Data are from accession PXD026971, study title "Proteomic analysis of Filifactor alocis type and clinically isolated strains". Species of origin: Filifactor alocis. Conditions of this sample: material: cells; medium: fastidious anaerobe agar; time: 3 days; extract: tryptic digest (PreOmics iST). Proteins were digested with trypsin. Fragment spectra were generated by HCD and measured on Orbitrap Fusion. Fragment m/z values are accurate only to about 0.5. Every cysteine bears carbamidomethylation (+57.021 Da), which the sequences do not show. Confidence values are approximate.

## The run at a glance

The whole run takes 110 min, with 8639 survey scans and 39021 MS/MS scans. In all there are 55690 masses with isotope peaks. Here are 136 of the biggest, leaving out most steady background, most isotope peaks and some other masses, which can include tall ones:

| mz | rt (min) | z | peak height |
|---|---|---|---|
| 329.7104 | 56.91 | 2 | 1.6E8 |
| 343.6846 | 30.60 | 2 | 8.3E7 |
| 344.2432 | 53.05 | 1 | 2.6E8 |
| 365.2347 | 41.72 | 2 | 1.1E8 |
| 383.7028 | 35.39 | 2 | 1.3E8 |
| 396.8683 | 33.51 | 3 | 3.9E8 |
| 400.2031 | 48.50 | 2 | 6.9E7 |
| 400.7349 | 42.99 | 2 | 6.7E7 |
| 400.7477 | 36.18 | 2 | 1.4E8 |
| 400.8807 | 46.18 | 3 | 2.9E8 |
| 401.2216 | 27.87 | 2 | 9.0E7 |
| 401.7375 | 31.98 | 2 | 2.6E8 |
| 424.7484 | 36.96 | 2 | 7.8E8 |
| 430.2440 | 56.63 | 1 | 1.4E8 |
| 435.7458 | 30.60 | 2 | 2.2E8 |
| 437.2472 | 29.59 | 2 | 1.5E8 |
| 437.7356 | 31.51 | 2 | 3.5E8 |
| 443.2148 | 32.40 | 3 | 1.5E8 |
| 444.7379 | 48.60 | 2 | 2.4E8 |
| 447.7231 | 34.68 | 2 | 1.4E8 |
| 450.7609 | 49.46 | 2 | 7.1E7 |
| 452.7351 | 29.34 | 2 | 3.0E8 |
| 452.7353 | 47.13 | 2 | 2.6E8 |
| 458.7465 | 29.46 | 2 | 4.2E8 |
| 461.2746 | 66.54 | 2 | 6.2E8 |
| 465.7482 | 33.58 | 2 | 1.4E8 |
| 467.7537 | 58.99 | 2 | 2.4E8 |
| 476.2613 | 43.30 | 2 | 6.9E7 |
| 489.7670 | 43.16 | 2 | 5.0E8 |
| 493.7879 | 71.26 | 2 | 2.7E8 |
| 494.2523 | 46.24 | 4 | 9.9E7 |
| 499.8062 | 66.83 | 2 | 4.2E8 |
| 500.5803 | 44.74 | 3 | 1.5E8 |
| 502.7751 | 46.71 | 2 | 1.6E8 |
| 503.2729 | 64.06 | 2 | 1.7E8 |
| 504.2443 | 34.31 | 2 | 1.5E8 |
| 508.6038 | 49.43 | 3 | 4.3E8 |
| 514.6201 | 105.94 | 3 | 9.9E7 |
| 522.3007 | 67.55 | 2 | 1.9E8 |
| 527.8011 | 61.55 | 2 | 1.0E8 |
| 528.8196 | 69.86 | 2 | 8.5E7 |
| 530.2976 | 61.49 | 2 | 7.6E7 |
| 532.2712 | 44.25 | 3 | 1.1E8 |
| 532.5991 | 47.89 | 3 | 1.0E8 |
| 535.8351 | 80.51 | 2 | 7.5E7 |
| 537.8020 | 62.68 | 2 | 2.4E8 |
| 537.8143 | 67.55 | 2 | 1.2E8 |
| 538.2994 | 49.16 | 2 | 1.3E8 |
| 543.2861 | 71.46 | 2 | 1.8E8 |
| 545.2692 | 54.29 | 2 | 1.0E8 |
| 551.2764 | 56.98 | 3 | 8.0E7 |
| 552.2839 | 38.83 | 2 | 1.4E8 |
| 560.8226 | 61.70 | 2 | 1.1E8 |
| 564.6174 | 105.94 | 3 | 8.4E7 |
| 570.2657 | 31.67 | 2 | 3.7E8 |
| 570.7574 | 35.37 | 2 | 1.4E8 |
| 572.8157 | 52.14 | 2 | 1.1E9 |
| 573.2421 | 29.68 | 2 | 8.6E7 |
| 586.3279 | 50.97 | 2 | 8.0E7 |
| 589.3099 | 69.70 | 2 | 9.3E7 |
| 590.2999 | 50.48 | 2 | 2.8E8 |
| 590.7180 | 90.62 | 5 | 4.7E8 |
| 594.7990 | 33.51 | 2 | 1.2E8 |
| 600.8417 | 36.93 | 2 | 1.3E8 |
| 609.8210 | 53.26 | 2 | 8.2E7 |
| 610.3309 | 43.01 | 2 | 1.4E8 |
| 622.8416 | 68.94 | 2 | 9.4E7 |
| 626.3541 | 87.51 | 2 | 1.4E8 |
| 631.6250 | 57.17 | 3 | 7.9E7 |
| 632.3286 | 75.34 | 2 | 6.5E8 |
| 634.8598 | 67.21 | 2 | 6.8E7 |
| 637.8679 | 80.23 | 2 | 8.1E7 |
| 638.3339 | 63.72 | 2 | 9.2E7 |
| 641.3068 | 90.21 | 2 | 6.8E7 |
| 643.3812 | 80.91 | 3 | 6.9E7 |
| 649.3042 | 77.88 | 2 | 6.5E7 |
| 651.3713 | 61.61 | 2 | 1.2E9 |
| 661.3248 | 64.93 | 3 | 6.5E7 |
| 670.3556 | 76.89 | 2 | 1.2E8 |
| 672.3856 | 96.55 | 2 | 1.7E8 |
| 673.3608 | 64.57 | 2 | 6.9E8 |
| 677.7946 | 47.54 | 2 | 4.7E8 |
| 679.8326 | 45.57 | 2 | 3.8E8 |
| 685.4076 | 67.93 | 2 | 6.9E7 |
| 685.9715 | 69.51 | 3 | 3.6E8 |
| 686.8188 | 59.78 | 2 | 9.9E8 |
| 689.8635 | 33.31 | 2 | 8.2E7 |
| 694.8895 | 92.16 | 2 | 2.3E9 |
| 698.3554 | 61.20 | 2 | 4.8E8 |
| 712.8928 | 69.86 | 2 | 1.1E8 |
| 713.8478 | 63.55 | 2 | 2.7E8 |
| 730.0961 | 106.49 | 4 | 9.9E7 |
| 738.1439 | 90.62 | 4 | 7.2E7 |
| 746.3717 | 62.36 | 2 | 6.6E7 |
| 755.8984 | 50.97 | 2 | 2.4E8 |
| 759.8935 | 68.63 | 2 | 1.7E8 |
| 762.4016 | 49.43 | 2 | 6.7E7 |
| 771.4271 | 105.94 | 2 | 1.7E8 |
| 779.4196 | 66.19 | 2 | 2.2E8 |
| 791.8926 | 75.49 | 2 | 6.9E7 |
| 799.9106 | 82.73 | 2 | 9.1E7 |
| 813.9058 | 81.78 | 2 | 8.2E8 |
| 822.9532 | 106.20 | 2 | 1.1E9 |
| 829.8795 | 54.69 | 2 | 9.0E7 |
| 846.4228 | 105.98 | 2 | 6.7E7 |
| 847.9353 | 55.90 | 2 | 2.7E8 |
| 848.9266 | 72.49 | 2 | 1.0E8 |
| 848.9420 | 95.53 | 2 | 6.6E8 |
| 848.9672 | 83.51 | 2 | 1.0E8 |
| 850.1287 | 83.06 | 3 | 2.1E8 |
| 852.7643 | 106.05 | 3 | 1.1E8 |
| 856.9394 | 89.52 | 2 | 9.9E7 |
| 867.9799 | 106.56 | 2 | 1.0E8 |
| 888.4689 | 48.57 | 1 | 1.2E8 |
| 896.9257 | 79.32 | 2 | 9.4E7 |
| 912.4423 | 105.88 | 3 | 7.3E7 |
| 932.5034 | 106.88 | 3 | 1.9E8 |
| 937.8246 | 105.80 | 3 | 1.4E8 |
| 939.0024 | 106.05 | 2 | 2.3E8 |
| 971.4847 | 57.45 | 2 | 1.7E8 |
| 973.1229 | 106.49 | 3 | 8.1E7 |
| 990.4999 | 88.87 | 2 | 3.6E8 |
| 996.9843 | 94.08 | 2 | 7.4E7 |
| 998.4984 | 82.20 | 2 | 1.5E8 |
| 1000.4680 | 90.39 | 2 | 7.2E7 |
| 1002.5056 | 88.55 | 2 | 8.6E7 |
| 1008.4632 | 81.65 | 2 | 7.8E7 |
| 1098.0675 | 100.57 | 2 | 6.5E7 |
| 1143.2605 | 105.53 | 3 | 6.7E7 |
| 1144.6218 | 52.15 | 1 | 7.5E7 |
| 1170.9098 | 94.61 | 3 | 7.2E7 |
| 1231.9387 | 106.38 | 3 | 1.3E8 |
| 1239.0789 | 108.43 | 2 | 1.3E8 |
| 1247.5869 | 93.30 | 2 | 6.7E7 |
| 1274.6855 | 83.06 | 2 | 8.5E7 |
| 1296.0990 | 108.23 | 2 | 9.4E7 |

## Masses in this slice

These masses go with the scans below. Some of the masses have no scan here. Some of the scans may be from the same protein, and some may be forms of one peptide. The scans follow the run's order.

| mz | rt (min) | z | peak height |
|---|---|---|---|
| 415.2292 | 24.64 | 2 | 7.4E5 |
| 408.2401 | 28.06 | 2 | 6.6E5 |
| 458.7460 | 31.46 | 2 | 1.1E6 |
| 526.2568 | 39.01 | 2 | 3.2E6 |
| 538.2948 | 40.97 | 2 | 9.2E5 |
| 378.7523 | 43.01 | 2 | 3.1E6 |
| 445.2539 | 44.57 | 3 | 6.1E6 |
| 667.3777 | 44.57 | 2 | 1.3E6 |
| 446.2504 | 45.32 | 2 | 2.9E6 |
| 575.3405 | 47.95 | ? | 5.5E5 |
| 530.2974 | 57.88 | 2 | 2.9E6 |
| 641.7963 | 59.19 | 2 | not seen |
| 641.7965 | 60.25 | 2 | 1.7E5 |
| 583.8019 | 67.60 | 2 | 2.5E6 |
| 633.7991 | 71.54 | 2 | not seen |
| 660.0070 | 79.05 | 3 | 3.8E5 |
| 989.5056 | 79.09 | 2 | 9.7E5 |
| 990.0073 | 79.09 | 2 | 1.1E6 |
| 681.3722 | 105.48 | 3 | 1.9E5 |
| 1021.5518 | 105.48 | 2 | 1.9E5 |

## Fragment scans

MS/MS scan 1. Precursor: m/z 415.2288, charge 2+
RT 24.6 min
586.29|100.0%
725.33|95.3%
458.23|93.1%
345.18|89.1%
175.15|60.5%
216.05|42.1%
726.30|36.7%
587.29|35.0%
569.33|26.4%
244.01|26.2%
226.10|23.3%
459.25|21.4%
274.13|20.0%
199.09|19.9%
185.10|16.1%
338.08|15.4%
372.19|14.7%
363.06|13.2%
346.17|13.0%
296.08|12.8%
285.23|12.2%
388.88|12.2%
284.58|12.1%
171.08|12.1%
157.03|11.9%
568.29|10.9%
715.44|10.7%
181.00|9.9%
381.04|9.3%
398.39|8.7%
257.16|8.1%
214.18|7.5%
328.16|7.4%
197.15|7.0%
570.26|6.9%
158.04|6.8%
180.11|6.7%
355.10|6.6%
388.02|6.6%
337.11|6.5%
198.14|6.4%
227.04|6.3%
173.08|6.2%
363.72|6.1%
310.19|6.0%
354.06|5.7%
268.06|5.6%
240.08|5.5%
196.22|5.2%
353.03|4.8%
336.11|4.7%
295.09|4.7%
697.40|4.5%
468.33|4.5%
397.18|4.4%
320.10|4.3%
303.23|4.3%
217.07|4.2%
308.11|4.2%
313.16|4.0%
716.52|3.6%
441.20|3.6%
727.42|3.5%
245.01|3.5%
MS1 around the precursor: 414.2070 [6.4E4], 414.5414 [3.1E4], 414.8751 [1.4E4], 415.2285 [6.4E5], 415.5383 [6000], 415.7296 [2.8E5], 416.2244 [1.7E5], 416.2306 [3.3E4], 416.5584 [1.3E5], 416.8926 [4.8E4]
Identified fragments:
175.15	y1
274.13	y2
345.18	y3
458.23	y4
586.29	y5
715.44	y6
244.01	b2
372.19	b3
157.03	y1-H2O
257.16	y2-NH3
328.16	y3-NH3
441.20	y4-NH3
568.29	y5-H2O
569.33	y5-NH3
697.40	y6-H2O
226.10	b2-H2O
354.06	b3-H2O
355.10	b3-NH3
216.05	a2
459.25	y4 13C
570.26	y5-NH3 13C
587.29	y5 13C
716.52	y6 13C
Leading candidate: NEQIAVR
How sure: 0.99
Protein: short-chain-enoyl-CoA hydratase (crt, D6GPX4)

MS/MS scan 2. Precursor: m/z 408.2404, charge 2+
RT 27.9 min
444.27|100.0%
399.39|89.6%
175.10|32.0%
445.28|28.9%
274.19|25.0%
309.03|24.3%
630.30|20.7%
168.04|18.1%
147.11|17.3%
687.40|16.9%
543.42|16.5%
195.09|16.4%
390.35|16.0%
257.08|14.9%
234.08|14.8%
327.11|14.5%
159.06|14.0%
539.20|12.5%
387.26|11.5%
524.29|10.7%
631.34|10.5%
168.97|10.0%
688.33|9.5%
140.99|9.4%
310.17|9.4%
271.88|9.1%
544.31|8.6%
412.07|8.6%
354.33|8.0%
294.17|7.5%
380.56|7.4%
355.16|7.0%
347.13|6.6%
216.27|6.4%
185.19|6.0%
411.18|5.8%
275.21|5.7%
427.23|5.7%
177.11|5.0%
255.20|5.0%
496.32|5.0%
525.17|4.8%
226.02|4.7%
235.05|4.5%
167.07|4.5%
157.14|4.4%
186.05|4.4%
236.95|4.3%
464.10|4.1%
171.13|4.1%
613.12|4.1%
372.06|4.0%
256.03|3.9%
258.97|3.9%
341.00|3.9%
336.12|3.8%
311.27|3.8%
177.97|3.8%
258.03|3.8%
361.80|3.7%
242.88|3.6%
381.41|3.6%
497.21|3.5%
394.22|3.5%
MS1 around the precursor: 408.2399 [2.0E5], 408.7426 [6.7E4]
Identified fragments:
175.10	y1
274.19	y2
387.26	y3
444.27	y4
543.42	y5
630.30	y6
687.40	y7
157.14	y1-H2O
427.23	y4-NH3
168.04	b2-H2O
411.18	b5-H2O
412.07	b5-NH3
524.29	b6-H2O
399.39	prec-H2O++
445.28	y4 13C
631.34	y6 13C
688.33	y7 13C
Leading candidate: QGSVGIVR
How sure: 0.99
Protein: short-chain-enoyl-CoA hydratase (crt, D6GPX4)

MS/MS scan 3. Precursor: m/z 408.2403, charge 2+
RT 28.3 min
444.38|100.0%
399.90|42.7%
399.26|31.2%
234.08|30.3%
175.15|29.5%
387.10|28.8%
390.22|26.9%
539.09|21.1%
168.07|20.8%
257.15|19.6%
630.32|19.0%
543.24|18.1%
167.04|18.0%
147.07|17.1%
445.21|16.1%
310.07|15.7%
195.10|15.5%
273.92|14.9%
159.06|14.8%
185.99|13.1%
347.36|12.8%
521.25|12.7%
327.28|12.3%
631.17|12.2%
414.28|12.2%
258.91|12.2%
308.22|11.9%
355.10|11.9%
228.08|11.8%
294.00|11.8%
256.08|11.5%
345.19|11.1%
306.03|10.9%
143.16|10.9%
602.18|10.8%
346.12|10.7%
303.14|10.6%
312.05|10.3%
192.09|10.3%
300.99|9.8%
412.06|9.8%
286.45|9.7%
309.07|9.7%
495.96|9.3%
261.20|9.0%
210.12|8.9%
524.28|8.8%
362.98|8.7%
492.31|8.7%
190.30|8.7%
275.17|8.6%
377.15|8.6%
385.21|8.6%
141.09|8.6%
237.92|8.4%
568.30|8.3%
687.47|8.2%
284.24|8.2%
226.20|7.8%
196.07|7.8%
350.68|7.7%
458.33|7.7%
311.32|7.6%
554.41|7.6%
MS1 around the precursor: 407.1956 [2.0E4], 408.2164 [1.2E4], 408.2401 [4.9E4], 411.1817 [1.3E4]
The same precursor as scan 2 and at about the same time. Recurring here: scan 2's y1, y2, y3, y4, y5, y6 and y7.
Identified fragments:
175.15	y1
273.92	y2
387.10	y3
444.38	y4
543.24	y5
630.32	y6
687.47	y7
185.99	b2
168.07	b2-H2O
355.10	b4-NH3
412.06	b5-NH3
524.28	b6-H2O
256.08	b3-NH3 or y2-H2O
399.26	prec-H2O++
445.21	y4 13C
Leading candidate: QGSVGIVR
How sure: 0.99
Protein: short-chain-enoyl-CoA hydratase (crt, D6GPX4)

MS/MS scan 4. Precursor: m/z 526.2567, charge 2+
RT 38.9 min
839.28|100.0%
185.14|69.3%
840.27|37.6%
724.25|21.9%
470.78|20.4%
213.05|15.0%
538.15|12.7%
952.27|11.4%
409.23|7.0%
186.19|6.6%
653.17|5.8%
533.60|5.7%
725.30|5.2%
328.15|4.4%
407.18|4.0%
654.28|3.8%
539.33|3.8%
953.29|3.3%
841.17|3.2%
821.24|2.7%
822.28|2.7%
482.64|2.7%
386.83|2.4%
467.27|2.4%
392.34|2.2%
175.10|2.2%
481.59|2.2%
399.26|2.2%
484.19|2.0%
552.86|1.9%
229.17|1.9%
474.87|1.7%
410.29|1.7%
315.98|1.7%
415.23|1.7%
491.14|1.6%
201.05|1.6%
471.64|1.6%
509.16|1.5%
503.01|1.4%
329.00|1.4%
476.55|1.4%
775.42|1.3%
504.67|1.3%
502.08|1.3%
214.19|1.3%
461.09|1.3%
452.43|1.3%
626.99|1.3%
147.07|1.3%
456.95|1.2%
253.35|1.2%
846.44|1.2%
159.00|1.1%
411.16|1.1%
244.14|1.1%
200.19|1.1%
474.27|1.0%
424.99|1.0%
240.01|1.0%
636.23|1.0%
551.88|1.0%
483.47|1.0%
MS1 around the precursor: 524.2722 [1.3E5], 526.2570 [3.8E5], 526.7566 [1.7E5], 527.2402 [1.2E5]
Identified fragments:
175.10	y1
409.23	y3
538.15	y4
653.17	y5
724.25	y6
839.28	y7
952.27	y8
213.05	b2
328.15	b3
399.26	b4
821.24	y7-H2O
185.14	a2
410.29	y3 13C
539.33	y4 13C
725.30	y6 13C
840.27	y7 13C
953.29	y8 13C
Leading candidate: VIDADEAYR
How sure: 0.99
Protein: short-chain-enoyl-CoA hydratase (crt, D6GPX4)

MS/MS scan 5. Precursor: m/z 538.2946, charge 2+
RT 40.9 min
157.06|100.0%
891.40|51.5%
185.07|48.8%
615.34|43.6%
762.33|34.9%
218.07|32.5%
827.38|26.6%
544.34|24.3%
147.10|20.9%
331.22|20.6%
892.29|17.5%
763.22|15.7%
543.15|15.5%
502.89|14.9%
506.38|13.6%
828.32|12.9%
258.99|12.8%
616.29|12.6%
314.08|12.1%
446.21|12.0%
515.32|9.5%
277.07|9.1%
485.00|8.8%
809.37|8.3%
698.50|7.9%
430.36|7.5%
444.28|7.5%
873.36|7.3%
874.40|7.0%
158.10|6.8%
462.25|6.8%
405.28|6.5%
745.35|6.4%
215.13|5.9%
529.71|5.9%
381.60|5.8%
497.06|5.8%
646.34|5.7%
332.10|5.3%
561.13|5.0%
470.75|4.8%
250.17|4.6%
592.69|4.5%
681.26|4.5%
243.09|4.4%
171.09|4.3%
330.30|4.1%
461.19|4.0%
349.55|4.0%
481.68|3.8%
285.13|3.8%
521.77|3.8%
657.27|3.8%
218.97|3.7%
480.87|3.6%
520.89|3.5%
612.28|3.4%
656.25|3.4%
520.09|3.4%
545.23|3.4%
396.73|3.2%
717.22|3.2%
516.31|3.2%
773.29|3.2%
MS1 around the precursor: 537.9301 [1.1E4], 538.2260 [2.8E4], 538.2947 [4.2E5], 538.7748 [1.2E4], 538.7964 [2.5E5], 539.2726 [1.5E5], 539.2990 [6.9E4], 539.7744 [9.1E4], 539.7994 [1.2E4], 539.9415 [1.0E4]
Identified fragments:
147.10	y1
218.07	y2
331.22	y3
430.36	y4
544.34	y5
615.34	y6
762.33	y7
891.40	y8
446.21	y8++
502.89	y9++
185.07	b2
314.08	b3
461.19	b4
646.34	b6
873.36	y8-H2O
157.06	a2
545.23	y5 13C
616.29	y6 13C
763.22	y7 13C
892.29	y8 13C
Leading candidate: ALEM[Oxidation]ANVIAK
How sure: 0.99
Protein: short-chain-enoyl-CoA hydratase (crt, D6GPX4)

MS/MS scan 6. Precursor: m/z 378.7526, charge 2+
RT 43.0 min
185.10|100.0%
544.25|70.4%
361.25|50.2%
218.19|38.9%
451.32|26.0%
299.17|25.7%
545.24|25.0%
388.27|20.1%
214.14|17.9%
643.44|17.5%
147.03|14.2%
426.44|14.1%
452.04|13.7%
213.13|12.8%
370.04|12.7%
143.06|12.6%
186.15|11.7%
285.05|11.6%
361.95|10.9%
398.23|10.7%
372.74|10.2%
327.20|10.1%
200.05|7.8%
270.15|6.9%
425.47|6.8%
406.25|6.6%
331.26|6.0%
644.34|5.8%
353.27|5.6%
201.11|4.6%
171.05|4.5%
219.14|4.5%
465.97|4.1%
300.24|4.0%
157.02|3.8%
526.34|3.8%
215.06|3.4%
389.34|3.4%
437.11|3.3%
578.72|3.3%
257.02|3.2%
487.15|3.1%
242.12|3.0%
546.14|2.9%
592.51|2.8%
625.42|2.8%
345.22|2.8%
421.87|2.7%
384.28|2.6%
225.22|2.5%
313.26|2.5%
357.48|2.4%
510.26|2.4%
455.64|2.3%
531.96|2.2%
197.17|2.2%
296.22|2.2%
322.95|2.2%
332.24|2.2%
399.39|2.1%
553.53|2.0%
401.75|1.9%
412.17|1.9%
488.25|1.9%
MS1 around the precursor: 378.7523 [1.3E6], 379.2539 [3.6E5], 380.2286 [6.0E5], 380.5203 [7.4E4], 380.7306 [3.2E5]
Identified fragments:
147.03	y1
218.19	y2
331.26	y3
388.27	y4
544.25	y6
643.44	y7
213.13	b2
270.15	b3
313.26	y3-H2O
185.10	a2
242.12	a3
398.23	a5
389.34	y4 13C
545.24	y6 13C
644.34	y7 13C
Leading candidate: LVGVGIAK
How sure: 0.99
Protein: short-chain-enoyl-CoA hydratase (crt, D6GPX4)

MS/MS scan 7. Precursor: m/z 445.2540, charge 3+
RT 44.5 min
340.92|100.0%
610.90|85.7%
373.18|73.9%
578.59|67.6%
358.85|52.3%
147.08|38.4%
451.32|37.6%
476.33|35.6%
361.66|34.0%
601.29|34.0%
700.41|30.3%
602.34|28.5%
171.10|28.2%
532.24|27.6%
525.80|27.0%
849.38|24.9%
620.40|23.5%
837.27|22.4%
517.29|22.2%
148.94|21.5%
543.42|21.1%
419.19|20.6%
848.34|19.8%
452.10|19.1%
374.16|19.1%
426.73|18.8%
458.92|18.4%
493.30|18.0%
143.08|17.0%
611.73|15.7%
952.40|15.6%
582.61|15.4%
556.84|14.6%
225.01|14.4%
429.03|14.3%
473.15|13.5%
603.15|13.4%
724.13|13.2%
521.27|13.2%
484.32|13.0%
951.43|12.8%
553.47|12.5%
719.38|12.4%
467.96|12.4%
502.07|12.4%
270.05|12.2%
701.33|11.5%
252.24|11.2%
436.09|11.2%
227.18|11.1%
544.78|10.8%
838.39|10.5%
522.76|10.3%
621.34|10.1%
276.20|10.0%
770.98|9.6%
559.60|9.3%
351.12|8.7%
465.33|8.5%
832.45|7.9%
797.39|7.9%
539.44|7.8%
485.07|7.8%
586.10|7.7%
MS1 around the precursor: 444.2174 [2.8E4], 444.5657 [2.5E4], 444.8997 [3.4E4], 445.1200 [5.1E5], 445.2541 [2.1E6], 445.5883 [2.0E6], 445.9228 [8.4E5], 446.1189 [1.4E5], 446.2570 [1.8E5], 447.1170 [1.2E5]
Identified fragments:
147.08	y1
276.20	y2
373.18	y3
601.29	y5
700.41	y6
419.19	y7++
951.43	y8
476.33	y8++
525.80	y9++
582.61	y10++
610.90	y11++
171.10	b2
832.45	b8
143.08	a2
351.12	y9+++ or y6++
374.16	y3 13C
701.33	y6 13C
Leading candidate: IGLVNHVVEPEK
How sure: 0.99
Protein: short-chain-enoyl-CoA hydratase (crt, D6GPX4)

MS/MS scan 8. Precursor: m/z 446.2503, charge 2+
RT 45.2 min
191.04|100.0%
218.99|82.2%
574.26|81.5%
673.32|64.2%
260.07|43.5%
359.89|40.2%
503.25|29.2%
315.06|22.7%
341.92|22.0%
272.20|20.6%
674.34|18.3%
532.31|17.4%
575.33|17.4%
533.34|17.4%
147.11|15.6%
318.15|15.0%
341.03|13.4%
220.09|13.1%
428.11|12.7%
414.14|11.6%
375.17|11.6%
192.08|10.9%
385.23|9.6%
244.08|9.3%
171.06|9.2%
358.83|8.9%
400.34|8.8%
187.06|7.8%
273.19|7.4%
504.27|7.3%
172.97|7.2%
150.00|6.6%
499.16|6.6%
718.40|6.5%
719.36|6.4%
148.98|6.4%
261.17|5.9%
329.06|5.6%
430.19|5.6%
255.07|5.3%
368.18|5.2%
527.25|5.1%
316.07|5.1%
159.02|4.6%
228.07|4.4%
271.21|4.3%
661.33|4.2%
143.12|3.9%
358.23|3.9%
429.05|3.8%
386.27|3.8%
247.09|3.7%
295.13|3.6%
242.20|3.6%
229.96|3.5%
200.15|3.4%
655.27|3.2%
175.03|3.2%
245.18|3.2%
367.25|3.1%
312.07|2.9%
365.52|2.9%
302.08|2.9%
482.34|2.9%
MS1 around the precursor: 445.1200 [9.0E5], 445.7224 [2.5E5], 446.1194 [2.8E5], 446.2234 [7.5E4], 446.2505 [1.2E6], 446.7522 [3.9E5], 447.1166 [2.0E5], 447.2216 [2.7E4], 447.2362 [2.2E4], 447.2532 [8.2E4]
Identified fragments:
147.11	y1
260.07	y2
375.17	y3
503.25	y5
574.26	y6
673.32	y7
218.99	b2
318.15	b3
242.20	y2-H2O
358.23	y3-NH3
655.27	y7-H2O
499.16	b6-H2O
191.04	a2
428.11	b5-H2O or y4-H2O
504.27	y5 13C
575.33	y6 13C
674.34	y7 13C
Leading candidate: AFVAGADIK
How sure: 0.99
Protein: short-chain-enoyl-CoA hydratase (crt, D6GPX4)

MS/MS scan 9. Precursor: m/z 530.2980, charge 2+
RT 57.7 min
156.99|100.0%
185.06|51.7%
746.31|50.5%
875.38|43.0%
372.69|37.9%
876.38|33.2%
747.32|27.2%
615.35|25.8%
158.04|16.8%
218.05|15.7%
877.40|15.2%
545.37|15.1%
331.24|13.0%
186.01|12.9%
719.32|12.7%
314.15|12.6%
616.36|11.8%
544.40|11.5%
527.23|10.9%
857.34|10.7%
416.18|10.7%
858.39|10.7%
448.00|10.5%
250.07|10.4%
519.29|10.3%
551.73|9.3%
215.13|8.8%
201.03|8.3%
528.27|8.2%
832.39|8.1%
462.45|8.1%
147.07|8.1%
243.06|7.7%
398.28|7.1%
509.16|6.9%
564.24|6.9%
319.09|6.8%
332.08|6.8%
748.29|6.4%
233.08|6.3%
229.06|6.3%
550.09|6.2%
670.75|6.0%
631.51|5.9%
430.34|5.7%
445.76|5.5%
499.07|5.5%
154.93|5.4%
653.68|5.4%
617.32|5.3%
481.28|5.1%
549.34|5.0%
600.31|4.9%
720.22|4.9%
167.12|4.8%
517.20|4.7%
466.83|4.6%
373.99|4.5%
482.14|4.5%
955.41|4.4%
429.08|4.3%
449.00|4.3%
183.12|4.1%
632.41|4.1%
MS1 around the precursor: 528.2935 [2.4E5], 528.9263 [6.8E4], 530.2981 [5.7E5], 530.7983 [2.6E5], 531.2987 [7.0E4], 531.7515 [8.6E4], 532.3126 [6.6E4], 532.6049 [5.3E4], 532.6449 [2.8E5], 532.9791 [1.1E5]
Against scan 5, the neutral mass is about 15.99 Da lighter. Shared peaks include scan 5's b2, b3, y1, y2, y3, y4, y5 and y6. Shifted by that mass: scan 5's y7 to 746.31, y8 to 875.38.
Identified fragments:
147.07	y1
218.05	y2
331.24	y3
430.34	y4
544.40	y5
615.35	y6
746.31	y7
875.38	y8
185.06	b2
314.15	b3
201.03	y2-NH3
527.23	y5-NH3
857.34	y8-H2O
167.12	b2-H2O
156.99	a2
616.36	y6 13C
747.32	y7 13C
Leading candidate: ALEMANVIAK
How sure: 0.99
Protein: short-chain-enoyl-CoA hydratase (crt, D6GPX4)

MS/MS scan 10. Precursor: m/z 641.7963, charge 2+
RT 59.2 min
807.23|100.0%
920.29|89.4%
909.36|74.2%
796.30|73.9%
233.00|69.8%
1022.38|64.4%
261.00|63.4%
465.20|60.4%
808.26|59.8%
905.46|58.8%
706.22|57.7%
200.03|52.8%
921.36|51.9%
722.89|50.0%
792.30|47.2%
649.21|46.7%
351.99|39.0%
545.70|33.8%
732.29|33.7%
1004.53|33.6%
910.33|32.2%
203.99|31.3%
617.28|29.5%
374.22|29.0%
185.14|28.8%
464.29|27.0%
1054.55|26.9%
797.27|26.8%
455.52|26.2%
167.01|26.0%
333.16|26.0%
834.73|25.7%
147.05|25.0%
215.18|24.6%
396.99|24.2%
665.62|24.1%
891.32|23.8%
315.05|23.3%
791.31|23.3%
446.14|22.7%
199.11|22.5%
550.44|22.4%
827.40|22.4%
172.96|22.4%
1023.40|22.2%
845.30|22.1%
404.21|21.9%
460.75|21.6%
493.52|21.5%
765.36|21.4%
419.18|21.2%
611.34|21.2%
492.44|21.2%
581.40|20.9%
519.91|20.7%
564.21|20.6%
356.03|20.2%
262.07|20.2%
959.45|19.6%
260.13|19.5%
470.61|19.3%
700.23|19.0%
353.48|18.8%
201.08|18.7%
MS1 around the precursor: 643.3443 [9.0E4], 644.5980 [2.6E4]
Identified fragments:
147.05	y1
203.99	y2
333.16	y3
464.29	y4
649.21	y6
796.30	y7
909.36	y8
1022.38	y9
261.00	b2
374.22	b3
315.05	y3-H2O
891.32	y8-H2O
356.03	b3-H2O
233.00	a2
791.31	a7
446.14	y4-H2O or y8-H2O++
797.27	y7 13C
910.33	y8 13C
1023.40	y9 13C
Leading candidate: EMILM[Oxidation]NAMEGK
How sure: 0.98
Protein: short-chain-enoyl-CoA hydratase (crt, D6GPX4)

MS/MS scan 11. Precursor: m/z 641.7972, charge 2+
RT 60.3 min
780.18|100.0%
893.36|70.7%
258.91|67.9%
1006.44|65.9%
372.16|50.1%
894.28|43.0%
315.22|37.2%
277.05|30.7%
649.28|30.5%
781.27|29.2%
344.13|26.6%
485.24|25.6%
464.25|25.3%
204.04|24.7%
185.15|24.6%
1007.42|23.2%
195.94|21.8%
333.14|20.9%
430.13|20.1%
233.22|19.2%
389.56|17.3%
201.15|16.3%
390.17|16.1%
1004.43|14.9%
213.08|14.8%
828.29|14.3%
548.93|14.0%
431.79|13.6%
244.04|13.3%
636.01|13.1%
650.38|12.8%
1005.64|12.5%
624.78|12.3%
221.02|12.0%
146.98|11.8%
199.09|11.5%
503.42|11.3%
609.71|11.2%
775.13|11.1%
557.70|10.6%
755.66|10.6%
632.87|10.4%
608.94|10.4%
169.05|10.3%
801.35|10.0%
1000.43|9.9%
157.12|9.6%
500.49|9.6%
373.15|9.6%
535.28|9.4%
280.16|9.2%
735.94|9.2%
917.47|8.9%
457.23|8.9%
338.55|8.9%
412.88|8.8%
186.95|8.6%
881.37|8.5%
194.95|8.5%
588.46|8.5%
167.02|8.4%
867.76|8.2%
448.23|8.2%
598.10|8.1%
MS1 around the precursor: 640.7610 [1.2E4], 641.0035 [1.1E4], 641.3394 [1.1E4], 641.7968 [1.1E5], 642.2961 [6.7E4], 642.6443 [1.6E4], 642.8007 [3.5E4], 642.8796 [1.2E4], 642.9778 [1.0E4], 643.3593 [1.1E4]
Same precursor as scan 10. A modification may sit on another residue here, which would move the fragments between the two sites. The peaks in common include that scan's y1, y2, y3, y4 and y6.
Identified fragments:
146.98	y1
204.04	y2
333.14	y3
464.25	y4
535.28	y5
649.28	y6
780.18	y7
893.36	y8
1006.44	y9
277.05	b2
390.17	b3
372.16	b3-H2O
485.24	b4-H2O
801.35	b7-H2O
632.87	prec-H2O++
373.15	b3-H2O 13C
650.38	y6 13C
781.27	y7 13C
894.28	y8 13C
1007.42	y9 13C
Leading candidate: EM[Oxidation]ILMNAMEGK
How sure: 0.99
Protein: short-chain-enoyl-CoA hydratase (crt, D6GPX4)

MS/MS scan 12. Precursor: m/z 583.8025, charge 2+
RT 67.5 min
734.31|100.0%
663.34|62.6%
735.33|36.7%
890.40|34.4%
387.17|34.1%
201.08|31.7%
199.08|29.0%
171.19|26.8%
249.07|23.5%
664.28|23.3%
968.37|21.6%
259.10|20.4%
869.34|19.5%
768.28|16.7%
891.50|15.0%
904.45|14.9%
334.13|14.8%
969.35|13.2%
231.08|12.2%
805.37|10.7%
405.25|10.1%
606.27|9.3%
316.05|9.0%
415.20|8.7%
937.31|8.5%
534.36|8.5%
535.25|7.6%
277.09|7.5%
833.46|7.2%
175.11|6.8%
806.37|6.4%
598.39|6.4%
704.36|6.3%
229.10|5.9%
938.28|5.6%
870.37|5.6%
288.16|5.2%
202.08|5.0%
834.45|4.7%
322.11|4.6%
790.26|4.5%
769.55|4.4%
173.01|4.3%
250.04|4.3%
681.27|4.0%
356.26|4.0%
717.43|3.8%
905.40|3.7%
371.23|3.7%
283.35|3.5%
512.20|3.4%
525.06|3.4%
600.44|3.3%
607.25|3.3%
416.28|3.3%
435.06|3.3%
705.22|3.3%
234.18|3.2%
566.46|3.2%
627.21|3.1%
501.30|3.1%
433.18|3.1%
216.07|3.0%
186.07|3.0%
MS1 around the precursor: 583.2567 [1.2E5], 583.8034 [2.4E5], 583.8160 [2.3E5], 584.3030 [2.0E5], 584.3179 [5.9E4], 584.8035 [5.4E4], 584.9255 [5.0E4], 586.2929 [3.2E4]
Identified fragments:
175.11	y1
322.11	y2
535.25	y4
606.27	y5
663.34	y6
734.31	y7
833.46	y8
890.40	y9
277.09	b2
334.13	b3
433.18	b4
259.10	b2-H2O
316.05	b3-H2O
415.20	b4-H2O
249.07	a2
405.25	a4
416.28	b4-H2O 13C
607.25	y5 13C
664.28	y6 13C
735.33	y7 13C
834.45	y8 13C
891.50	y9 13C
Leading candidate: EFGVAGANVFR
How sure: 0.99
Protein: short-chain-enoyl-CoA hydratase (crt, D6GPX4)

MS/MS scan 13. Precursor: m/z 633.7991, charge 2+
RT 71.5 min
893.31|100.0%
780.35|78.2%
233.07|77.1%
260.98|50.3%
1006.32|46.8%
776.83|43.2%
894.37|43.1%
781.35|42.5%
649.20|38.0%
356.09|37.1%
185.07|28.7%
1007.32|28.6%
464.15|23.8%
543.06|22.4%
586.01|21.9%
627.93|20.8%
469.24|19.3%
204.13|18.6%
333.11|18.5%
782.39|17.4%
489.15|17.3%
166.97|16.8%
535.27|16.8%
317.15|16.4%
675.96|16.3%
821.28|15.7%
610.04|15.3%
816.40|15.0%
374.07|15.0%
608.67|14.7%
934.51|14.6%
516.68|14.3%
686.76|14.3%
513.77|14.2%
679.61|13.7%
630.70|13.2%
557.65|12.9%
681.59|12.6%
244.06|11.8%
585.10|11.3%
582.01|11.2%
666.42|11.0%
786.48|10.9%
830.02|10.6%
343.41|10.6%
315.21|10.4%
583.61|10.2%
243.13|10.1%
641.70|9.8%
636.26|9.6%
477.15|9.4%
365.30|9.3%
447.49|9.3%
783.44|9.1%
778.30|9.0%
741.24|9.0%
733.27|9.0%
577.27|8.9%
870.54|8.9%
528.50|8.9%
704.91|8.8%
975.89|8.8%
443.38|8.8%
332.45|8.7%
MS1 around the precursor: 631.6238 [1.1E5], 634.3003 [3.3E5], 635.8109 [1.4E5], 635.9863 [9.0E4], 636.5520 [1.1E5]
Compared with scan 10, the neutral mass is about 15.99 Da lighter. Shared peaks include scan 10's b2, b3, y2, y3, y4 and y6. Shifted by that mass: scan 10's y7 to 780.35, y8 to 893.31, y9 to 1006.32.
Identified fragments:
204.13	y2
333.11	y3
464.15	y4
535.27	y5
649.20	y6
780.35	y7
893.31	y8
1006.32	y9
260.98	b2
374.07	b3
934.51	b8
243.13	b2-H2O
356.09	b3-H2O
469.24	b4-H2O
233.07	a2
781.35	y7 13C
894.37	y8 13C
1007.32	y9 13C
Leading candidate: EMILMNAMEGK
How sure: 0.99
Protein: short-chain-enoyl-CoA hydratase (crt, D6GPX4)

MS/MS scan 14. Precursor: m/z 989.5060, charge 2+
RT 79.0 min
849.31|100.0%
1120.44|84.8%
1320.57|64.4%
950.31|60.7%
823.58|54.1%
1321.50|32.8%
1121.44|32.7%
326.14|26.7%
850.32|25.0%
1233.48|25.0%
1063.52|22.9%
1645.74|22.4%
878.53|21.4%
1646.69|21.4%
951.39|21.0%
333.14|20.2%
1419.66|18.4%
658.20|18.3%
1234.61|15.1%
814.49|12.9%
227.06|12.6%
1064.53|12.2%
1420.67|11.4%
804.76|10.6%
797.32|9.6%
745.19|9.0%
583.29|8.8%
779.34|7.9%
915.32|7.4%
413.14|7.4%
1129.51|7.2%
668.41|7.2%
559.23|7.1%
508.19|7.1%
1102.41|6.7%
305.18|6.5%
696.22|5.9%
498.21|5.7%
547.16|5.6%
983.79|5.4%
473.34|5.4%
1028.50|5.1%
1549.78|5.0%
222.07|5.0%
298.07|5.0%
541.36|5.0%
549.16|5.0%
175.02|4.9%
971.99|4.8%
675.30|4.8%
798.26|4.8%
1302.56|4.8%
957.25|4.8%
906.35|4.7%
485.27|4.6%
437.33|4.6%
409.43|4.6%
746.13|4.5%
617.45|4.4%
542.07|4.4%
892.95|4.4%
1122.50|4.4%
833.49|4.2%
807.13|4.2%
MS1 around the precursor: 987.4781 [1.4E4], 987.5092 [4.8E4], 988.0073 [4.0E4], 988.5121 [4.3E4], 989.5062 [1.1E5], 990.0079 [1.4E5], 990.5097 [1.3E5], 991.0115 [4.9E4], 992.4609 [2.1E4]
Identified fragments:
175.02	y1
849.31	y8
950.31	y9
1063.52	y10
1120.44	y11
1233.48	y12
617.45	y12++
1320.57	y13
1419.66	y14
1645.74	y16
823.58	y16++
333.14	b3
559.23	b5
658.20	b6
745.19	b7
915.32	b9
1028.50	b10
1129.51	b11
1102.41	y11-H2O
1302.56	y13-H2O
814.49	y16-H2O++
878.53	y17-H2O++
413.14	b4-NH3
542.07	b5-NH3
305.18	a3
746.13	b7 13C
850.32	y8 13C
951.39	y9 13C
1064.53	y10 13C
1121.44	y11 13C
1234.61	y12 13C
1321.50	y13 13C
1420.67	y14 13C
1646.69	y16 13C
Leading candidate: FGQPEVSLGITPGFSGTQR
How sure: 0.99
Protein: short-chain-enoyl-CoA hydratase (crt, D6GPX4)

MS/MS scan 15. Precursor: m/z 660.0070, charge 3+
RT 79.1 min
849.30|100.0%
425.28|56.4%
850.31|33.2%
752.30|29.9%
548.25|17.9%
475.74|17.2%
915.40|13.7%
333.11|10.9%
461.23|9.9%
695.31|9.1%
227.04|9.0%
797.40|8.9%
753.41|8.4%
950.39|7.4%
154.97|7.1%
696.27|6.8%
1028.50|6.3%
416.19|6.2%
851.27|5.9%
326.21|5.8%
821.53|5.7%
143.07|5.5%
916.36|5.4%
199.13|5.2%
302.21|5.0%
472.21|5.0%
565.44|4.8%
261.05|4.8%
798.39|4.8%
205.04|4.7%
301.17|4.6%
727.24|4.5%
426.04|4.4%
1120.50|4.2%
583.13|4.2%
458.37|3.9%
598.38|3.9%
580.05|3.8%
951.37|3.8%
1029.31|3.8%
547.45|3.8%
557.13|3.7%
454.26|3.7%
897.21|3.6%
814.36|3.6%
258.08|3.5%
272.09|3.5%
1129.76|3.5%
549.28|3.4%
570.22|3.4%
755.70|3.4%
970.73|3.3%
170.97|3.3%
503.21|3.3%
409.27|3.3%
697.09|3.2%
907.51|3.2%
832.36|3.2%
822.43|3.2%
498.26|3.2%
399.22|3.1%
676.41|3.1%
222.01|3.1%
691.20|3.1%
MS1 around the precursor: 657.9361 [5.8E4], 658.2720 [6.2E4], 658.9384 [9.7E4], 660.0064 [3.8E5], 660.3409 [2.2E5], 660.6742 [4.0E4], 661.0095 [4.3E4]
Same neutral mass as scan 14, at another charge and at about the same time. Shared peaks include scan 14's b3, b9, b10, y8, y9 and y11.
Identified fragments:
461.23	y4
548.25	y5
695.31	y6
752.30	y7
849.30	y8
425.28	y8++
950.39	y9
475.74	y9++
1120.50	y11
205.04	b2
333.11	b3
915.40	b9
1028.50	b10
832.36	y8-NH3
549.28	y5 13C
753.41	y7 13C
850.31	y8 13C
916.36	b9 13C
951.37	y9 13C
1029.31	b10 13C
Leading candidate: FGQPEVSLGITPGFSGTQR
How sure: 0.99
Protein: short-chain-enoyl-CoA hydratase (crt, D6GPX4)

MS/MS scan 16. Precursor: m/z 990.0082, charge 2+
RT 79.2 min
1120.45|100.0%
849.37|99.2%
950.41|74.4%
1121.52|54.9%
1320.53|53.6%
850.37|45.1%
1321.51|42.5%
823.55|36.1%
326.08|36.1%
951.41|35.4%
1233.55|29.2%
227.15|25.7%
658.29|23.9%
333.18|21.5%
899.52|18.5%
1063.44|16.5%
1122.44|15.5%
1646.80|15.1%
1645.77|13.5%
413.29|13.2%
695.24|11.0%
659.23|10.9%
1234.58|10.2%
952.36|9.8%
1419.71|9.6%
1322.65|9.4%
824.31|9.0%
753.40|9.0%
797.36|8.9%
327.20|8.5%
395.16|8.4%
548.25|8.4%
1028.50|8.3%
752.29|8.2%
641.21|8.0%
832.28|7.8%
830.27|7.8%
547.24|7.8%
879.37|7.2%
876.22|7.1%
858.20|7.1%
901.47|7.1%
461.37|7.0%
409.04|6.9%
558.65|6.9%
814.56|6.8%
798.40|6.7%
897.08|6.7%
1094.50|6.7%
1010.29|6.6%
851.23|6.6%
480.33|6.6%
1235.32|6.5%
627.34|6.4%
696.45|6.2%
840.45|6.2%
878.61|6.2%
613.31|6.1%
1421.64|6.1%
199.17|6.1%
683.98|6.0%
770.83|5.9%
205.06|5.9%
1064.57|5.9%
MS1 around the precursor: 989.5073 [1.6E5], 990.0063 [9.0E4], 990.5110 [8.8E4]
Identified fragments:
461.37	y4
548.25	y5
695.24	y6
752.29	y7
849.37	y8
950.41	y9
1063.44	y10
1120.45	y11
1233.55	y12
1320.53	y13
1419.71	y14
1645.77	y16
823.55	y16++
205.06	b2
333.18	b3
658.29	b6
1028.50	b10
832.28	y8-NH3
641.21	b6-NH3
840.45	b8-H2O
830.27	a8
659.23	b6 13C
850.37	y8 13C
951.41	y9 13C
1064.57	y10 13C
1121.52	y11 13C
1234.58	y12 13C
1321.51	y13 13C
1646.80	y16 13C
Leading candidate: FGQPEVSLGITPGFSGTQR as its M+1 isotope
How sure: 0.99
Protein: short-chain-enoyl-CoA hydratase (crt, D6GPX4)

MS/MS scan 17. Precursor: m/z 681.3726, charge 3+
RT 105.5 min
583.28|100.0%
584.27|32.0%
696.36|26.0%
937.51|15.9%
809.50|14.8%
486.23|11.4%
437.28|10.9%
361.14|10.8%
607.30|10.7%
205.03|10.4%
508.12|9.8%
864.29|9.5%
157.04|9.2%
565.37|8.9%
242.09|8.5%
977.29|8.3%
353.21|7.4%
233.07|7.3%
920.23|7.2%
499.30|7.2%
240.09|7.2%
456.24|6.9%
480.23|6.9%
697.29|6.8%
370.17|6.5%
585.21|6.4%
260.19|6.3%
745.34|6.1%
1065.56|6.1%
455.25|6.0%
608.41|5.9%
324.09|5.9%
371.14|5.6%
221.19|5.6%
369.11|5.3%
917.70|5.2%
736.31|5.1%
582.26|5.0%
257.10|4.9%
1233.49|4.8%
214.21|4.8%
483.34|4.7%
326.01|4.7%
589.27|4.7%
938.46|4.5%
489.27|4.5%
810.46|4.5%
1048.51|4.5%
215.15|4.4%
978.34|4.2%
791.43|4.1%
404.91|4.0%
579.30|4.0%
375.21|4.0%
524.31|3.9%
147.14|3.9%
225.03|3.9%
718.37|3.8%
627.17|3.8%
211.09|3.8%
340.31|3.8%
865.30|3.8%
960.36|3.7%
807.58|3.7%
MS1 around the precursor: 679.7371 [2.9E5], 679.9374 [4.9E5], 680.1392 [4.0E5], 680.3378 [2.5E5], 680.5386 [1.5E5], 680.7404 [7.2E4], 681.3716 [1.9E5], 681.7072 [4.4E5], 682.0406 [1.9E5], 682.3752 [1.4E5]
Identified fragments:
147.14	y1
260.19	y2
486.23	y4
583.28	y5
696.36	y6
809.50	y7
937.51	y8
1065.56	y9
233.07	b2
361.14	b3
508.12	b4
607.30	b5
736.31	b6
864.29	b7
977.29	b8
489.27	b8++
1233.49	b10
242.09	y2-H2O
565.37	y5-H2O
791.43	y7-H2O
1048.51	y9-NH3
589.27	b5-H2O
960.36	b8-NH3
205.03	a2
584.27	y5 13C
697.29	y6 13C
810.46	y7 13C
865.30	b7 13C
938.46	y8 13C
978.34	b8 13C
Leading candidate: TMQFVEQLQQLIPPEIK
How sure: 0.99
Protein: Putative pre-16S rRNA nuclease (HMPREF0389_00966, D6GQJ1)

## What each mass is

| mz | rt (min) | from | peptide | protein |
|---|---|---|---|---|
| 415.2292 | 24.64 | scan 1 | NEQIAVR | crt |
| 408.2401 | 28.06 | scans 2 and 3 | QGSVGIVR | crt |
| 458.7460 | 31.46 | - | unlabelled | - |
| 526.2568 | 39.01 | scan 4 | VIDADEAYR | crt |
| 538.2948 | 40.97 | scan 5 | ALEM[Oxidation]ANVIAK | crt |
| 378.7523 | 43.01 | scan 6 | LVGVGIAK | crt |
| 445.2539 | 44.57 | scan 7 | IGLVNHVVEPEK | crt |
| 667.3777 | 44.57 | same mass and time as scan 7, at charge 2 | IGLVNHVVEPEK | crt |
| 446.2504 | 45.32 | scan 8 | AFVAGADIK | crt |
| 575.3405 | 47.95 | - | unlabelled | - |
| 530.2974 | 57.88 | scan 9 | ALEMANVIAK | crt |
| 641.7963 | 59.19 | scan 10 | EMILM[Oxidation]NAMEGK | crt |
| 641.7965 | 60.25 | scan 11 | EM[Oxidation]ILMNAMEGK | crt |
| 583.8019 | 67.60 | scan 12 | EFGVAGANVFR | crt |
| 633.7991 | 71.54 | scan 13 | EMILMNAMEGK | crt |
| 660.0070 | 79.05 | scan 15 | FGQPEVSLGITPGFSGTQR | crt |
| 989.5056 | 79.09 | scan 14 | FGQPEVSLGITPGFSGTQR | crt |
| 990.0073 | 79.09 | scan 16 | FGQPEVSLGITPGFSGTQR as its M+1 isotope | crt |
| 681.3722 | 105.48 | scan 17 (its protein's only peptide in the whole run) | TMQFVEQLQQLIPPEIK | Putative pre-16S rRNA nuclease (D6GQJ1) (rests on one peptide) |
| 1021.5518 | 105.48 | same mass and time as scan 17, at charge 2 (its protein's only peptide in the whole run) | TMQFVEQLQQLIPPEIK | Putative pre-16S rRNA nuclease (D6GQJ1) (rests on one peptide) |

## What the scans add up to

- Scans 1, 2, 3, 4, 5, 6, 7, 8, 9, 10, 11, 12, 13, 14, 15 and 16: 10 peptides of short-chain-enoyl-CoA hydratase (crt, D6GPX4). These scans cover residues 11-18, 60-90, 129-147, 151-158, 166-186 and 191-207 of its 259 residues.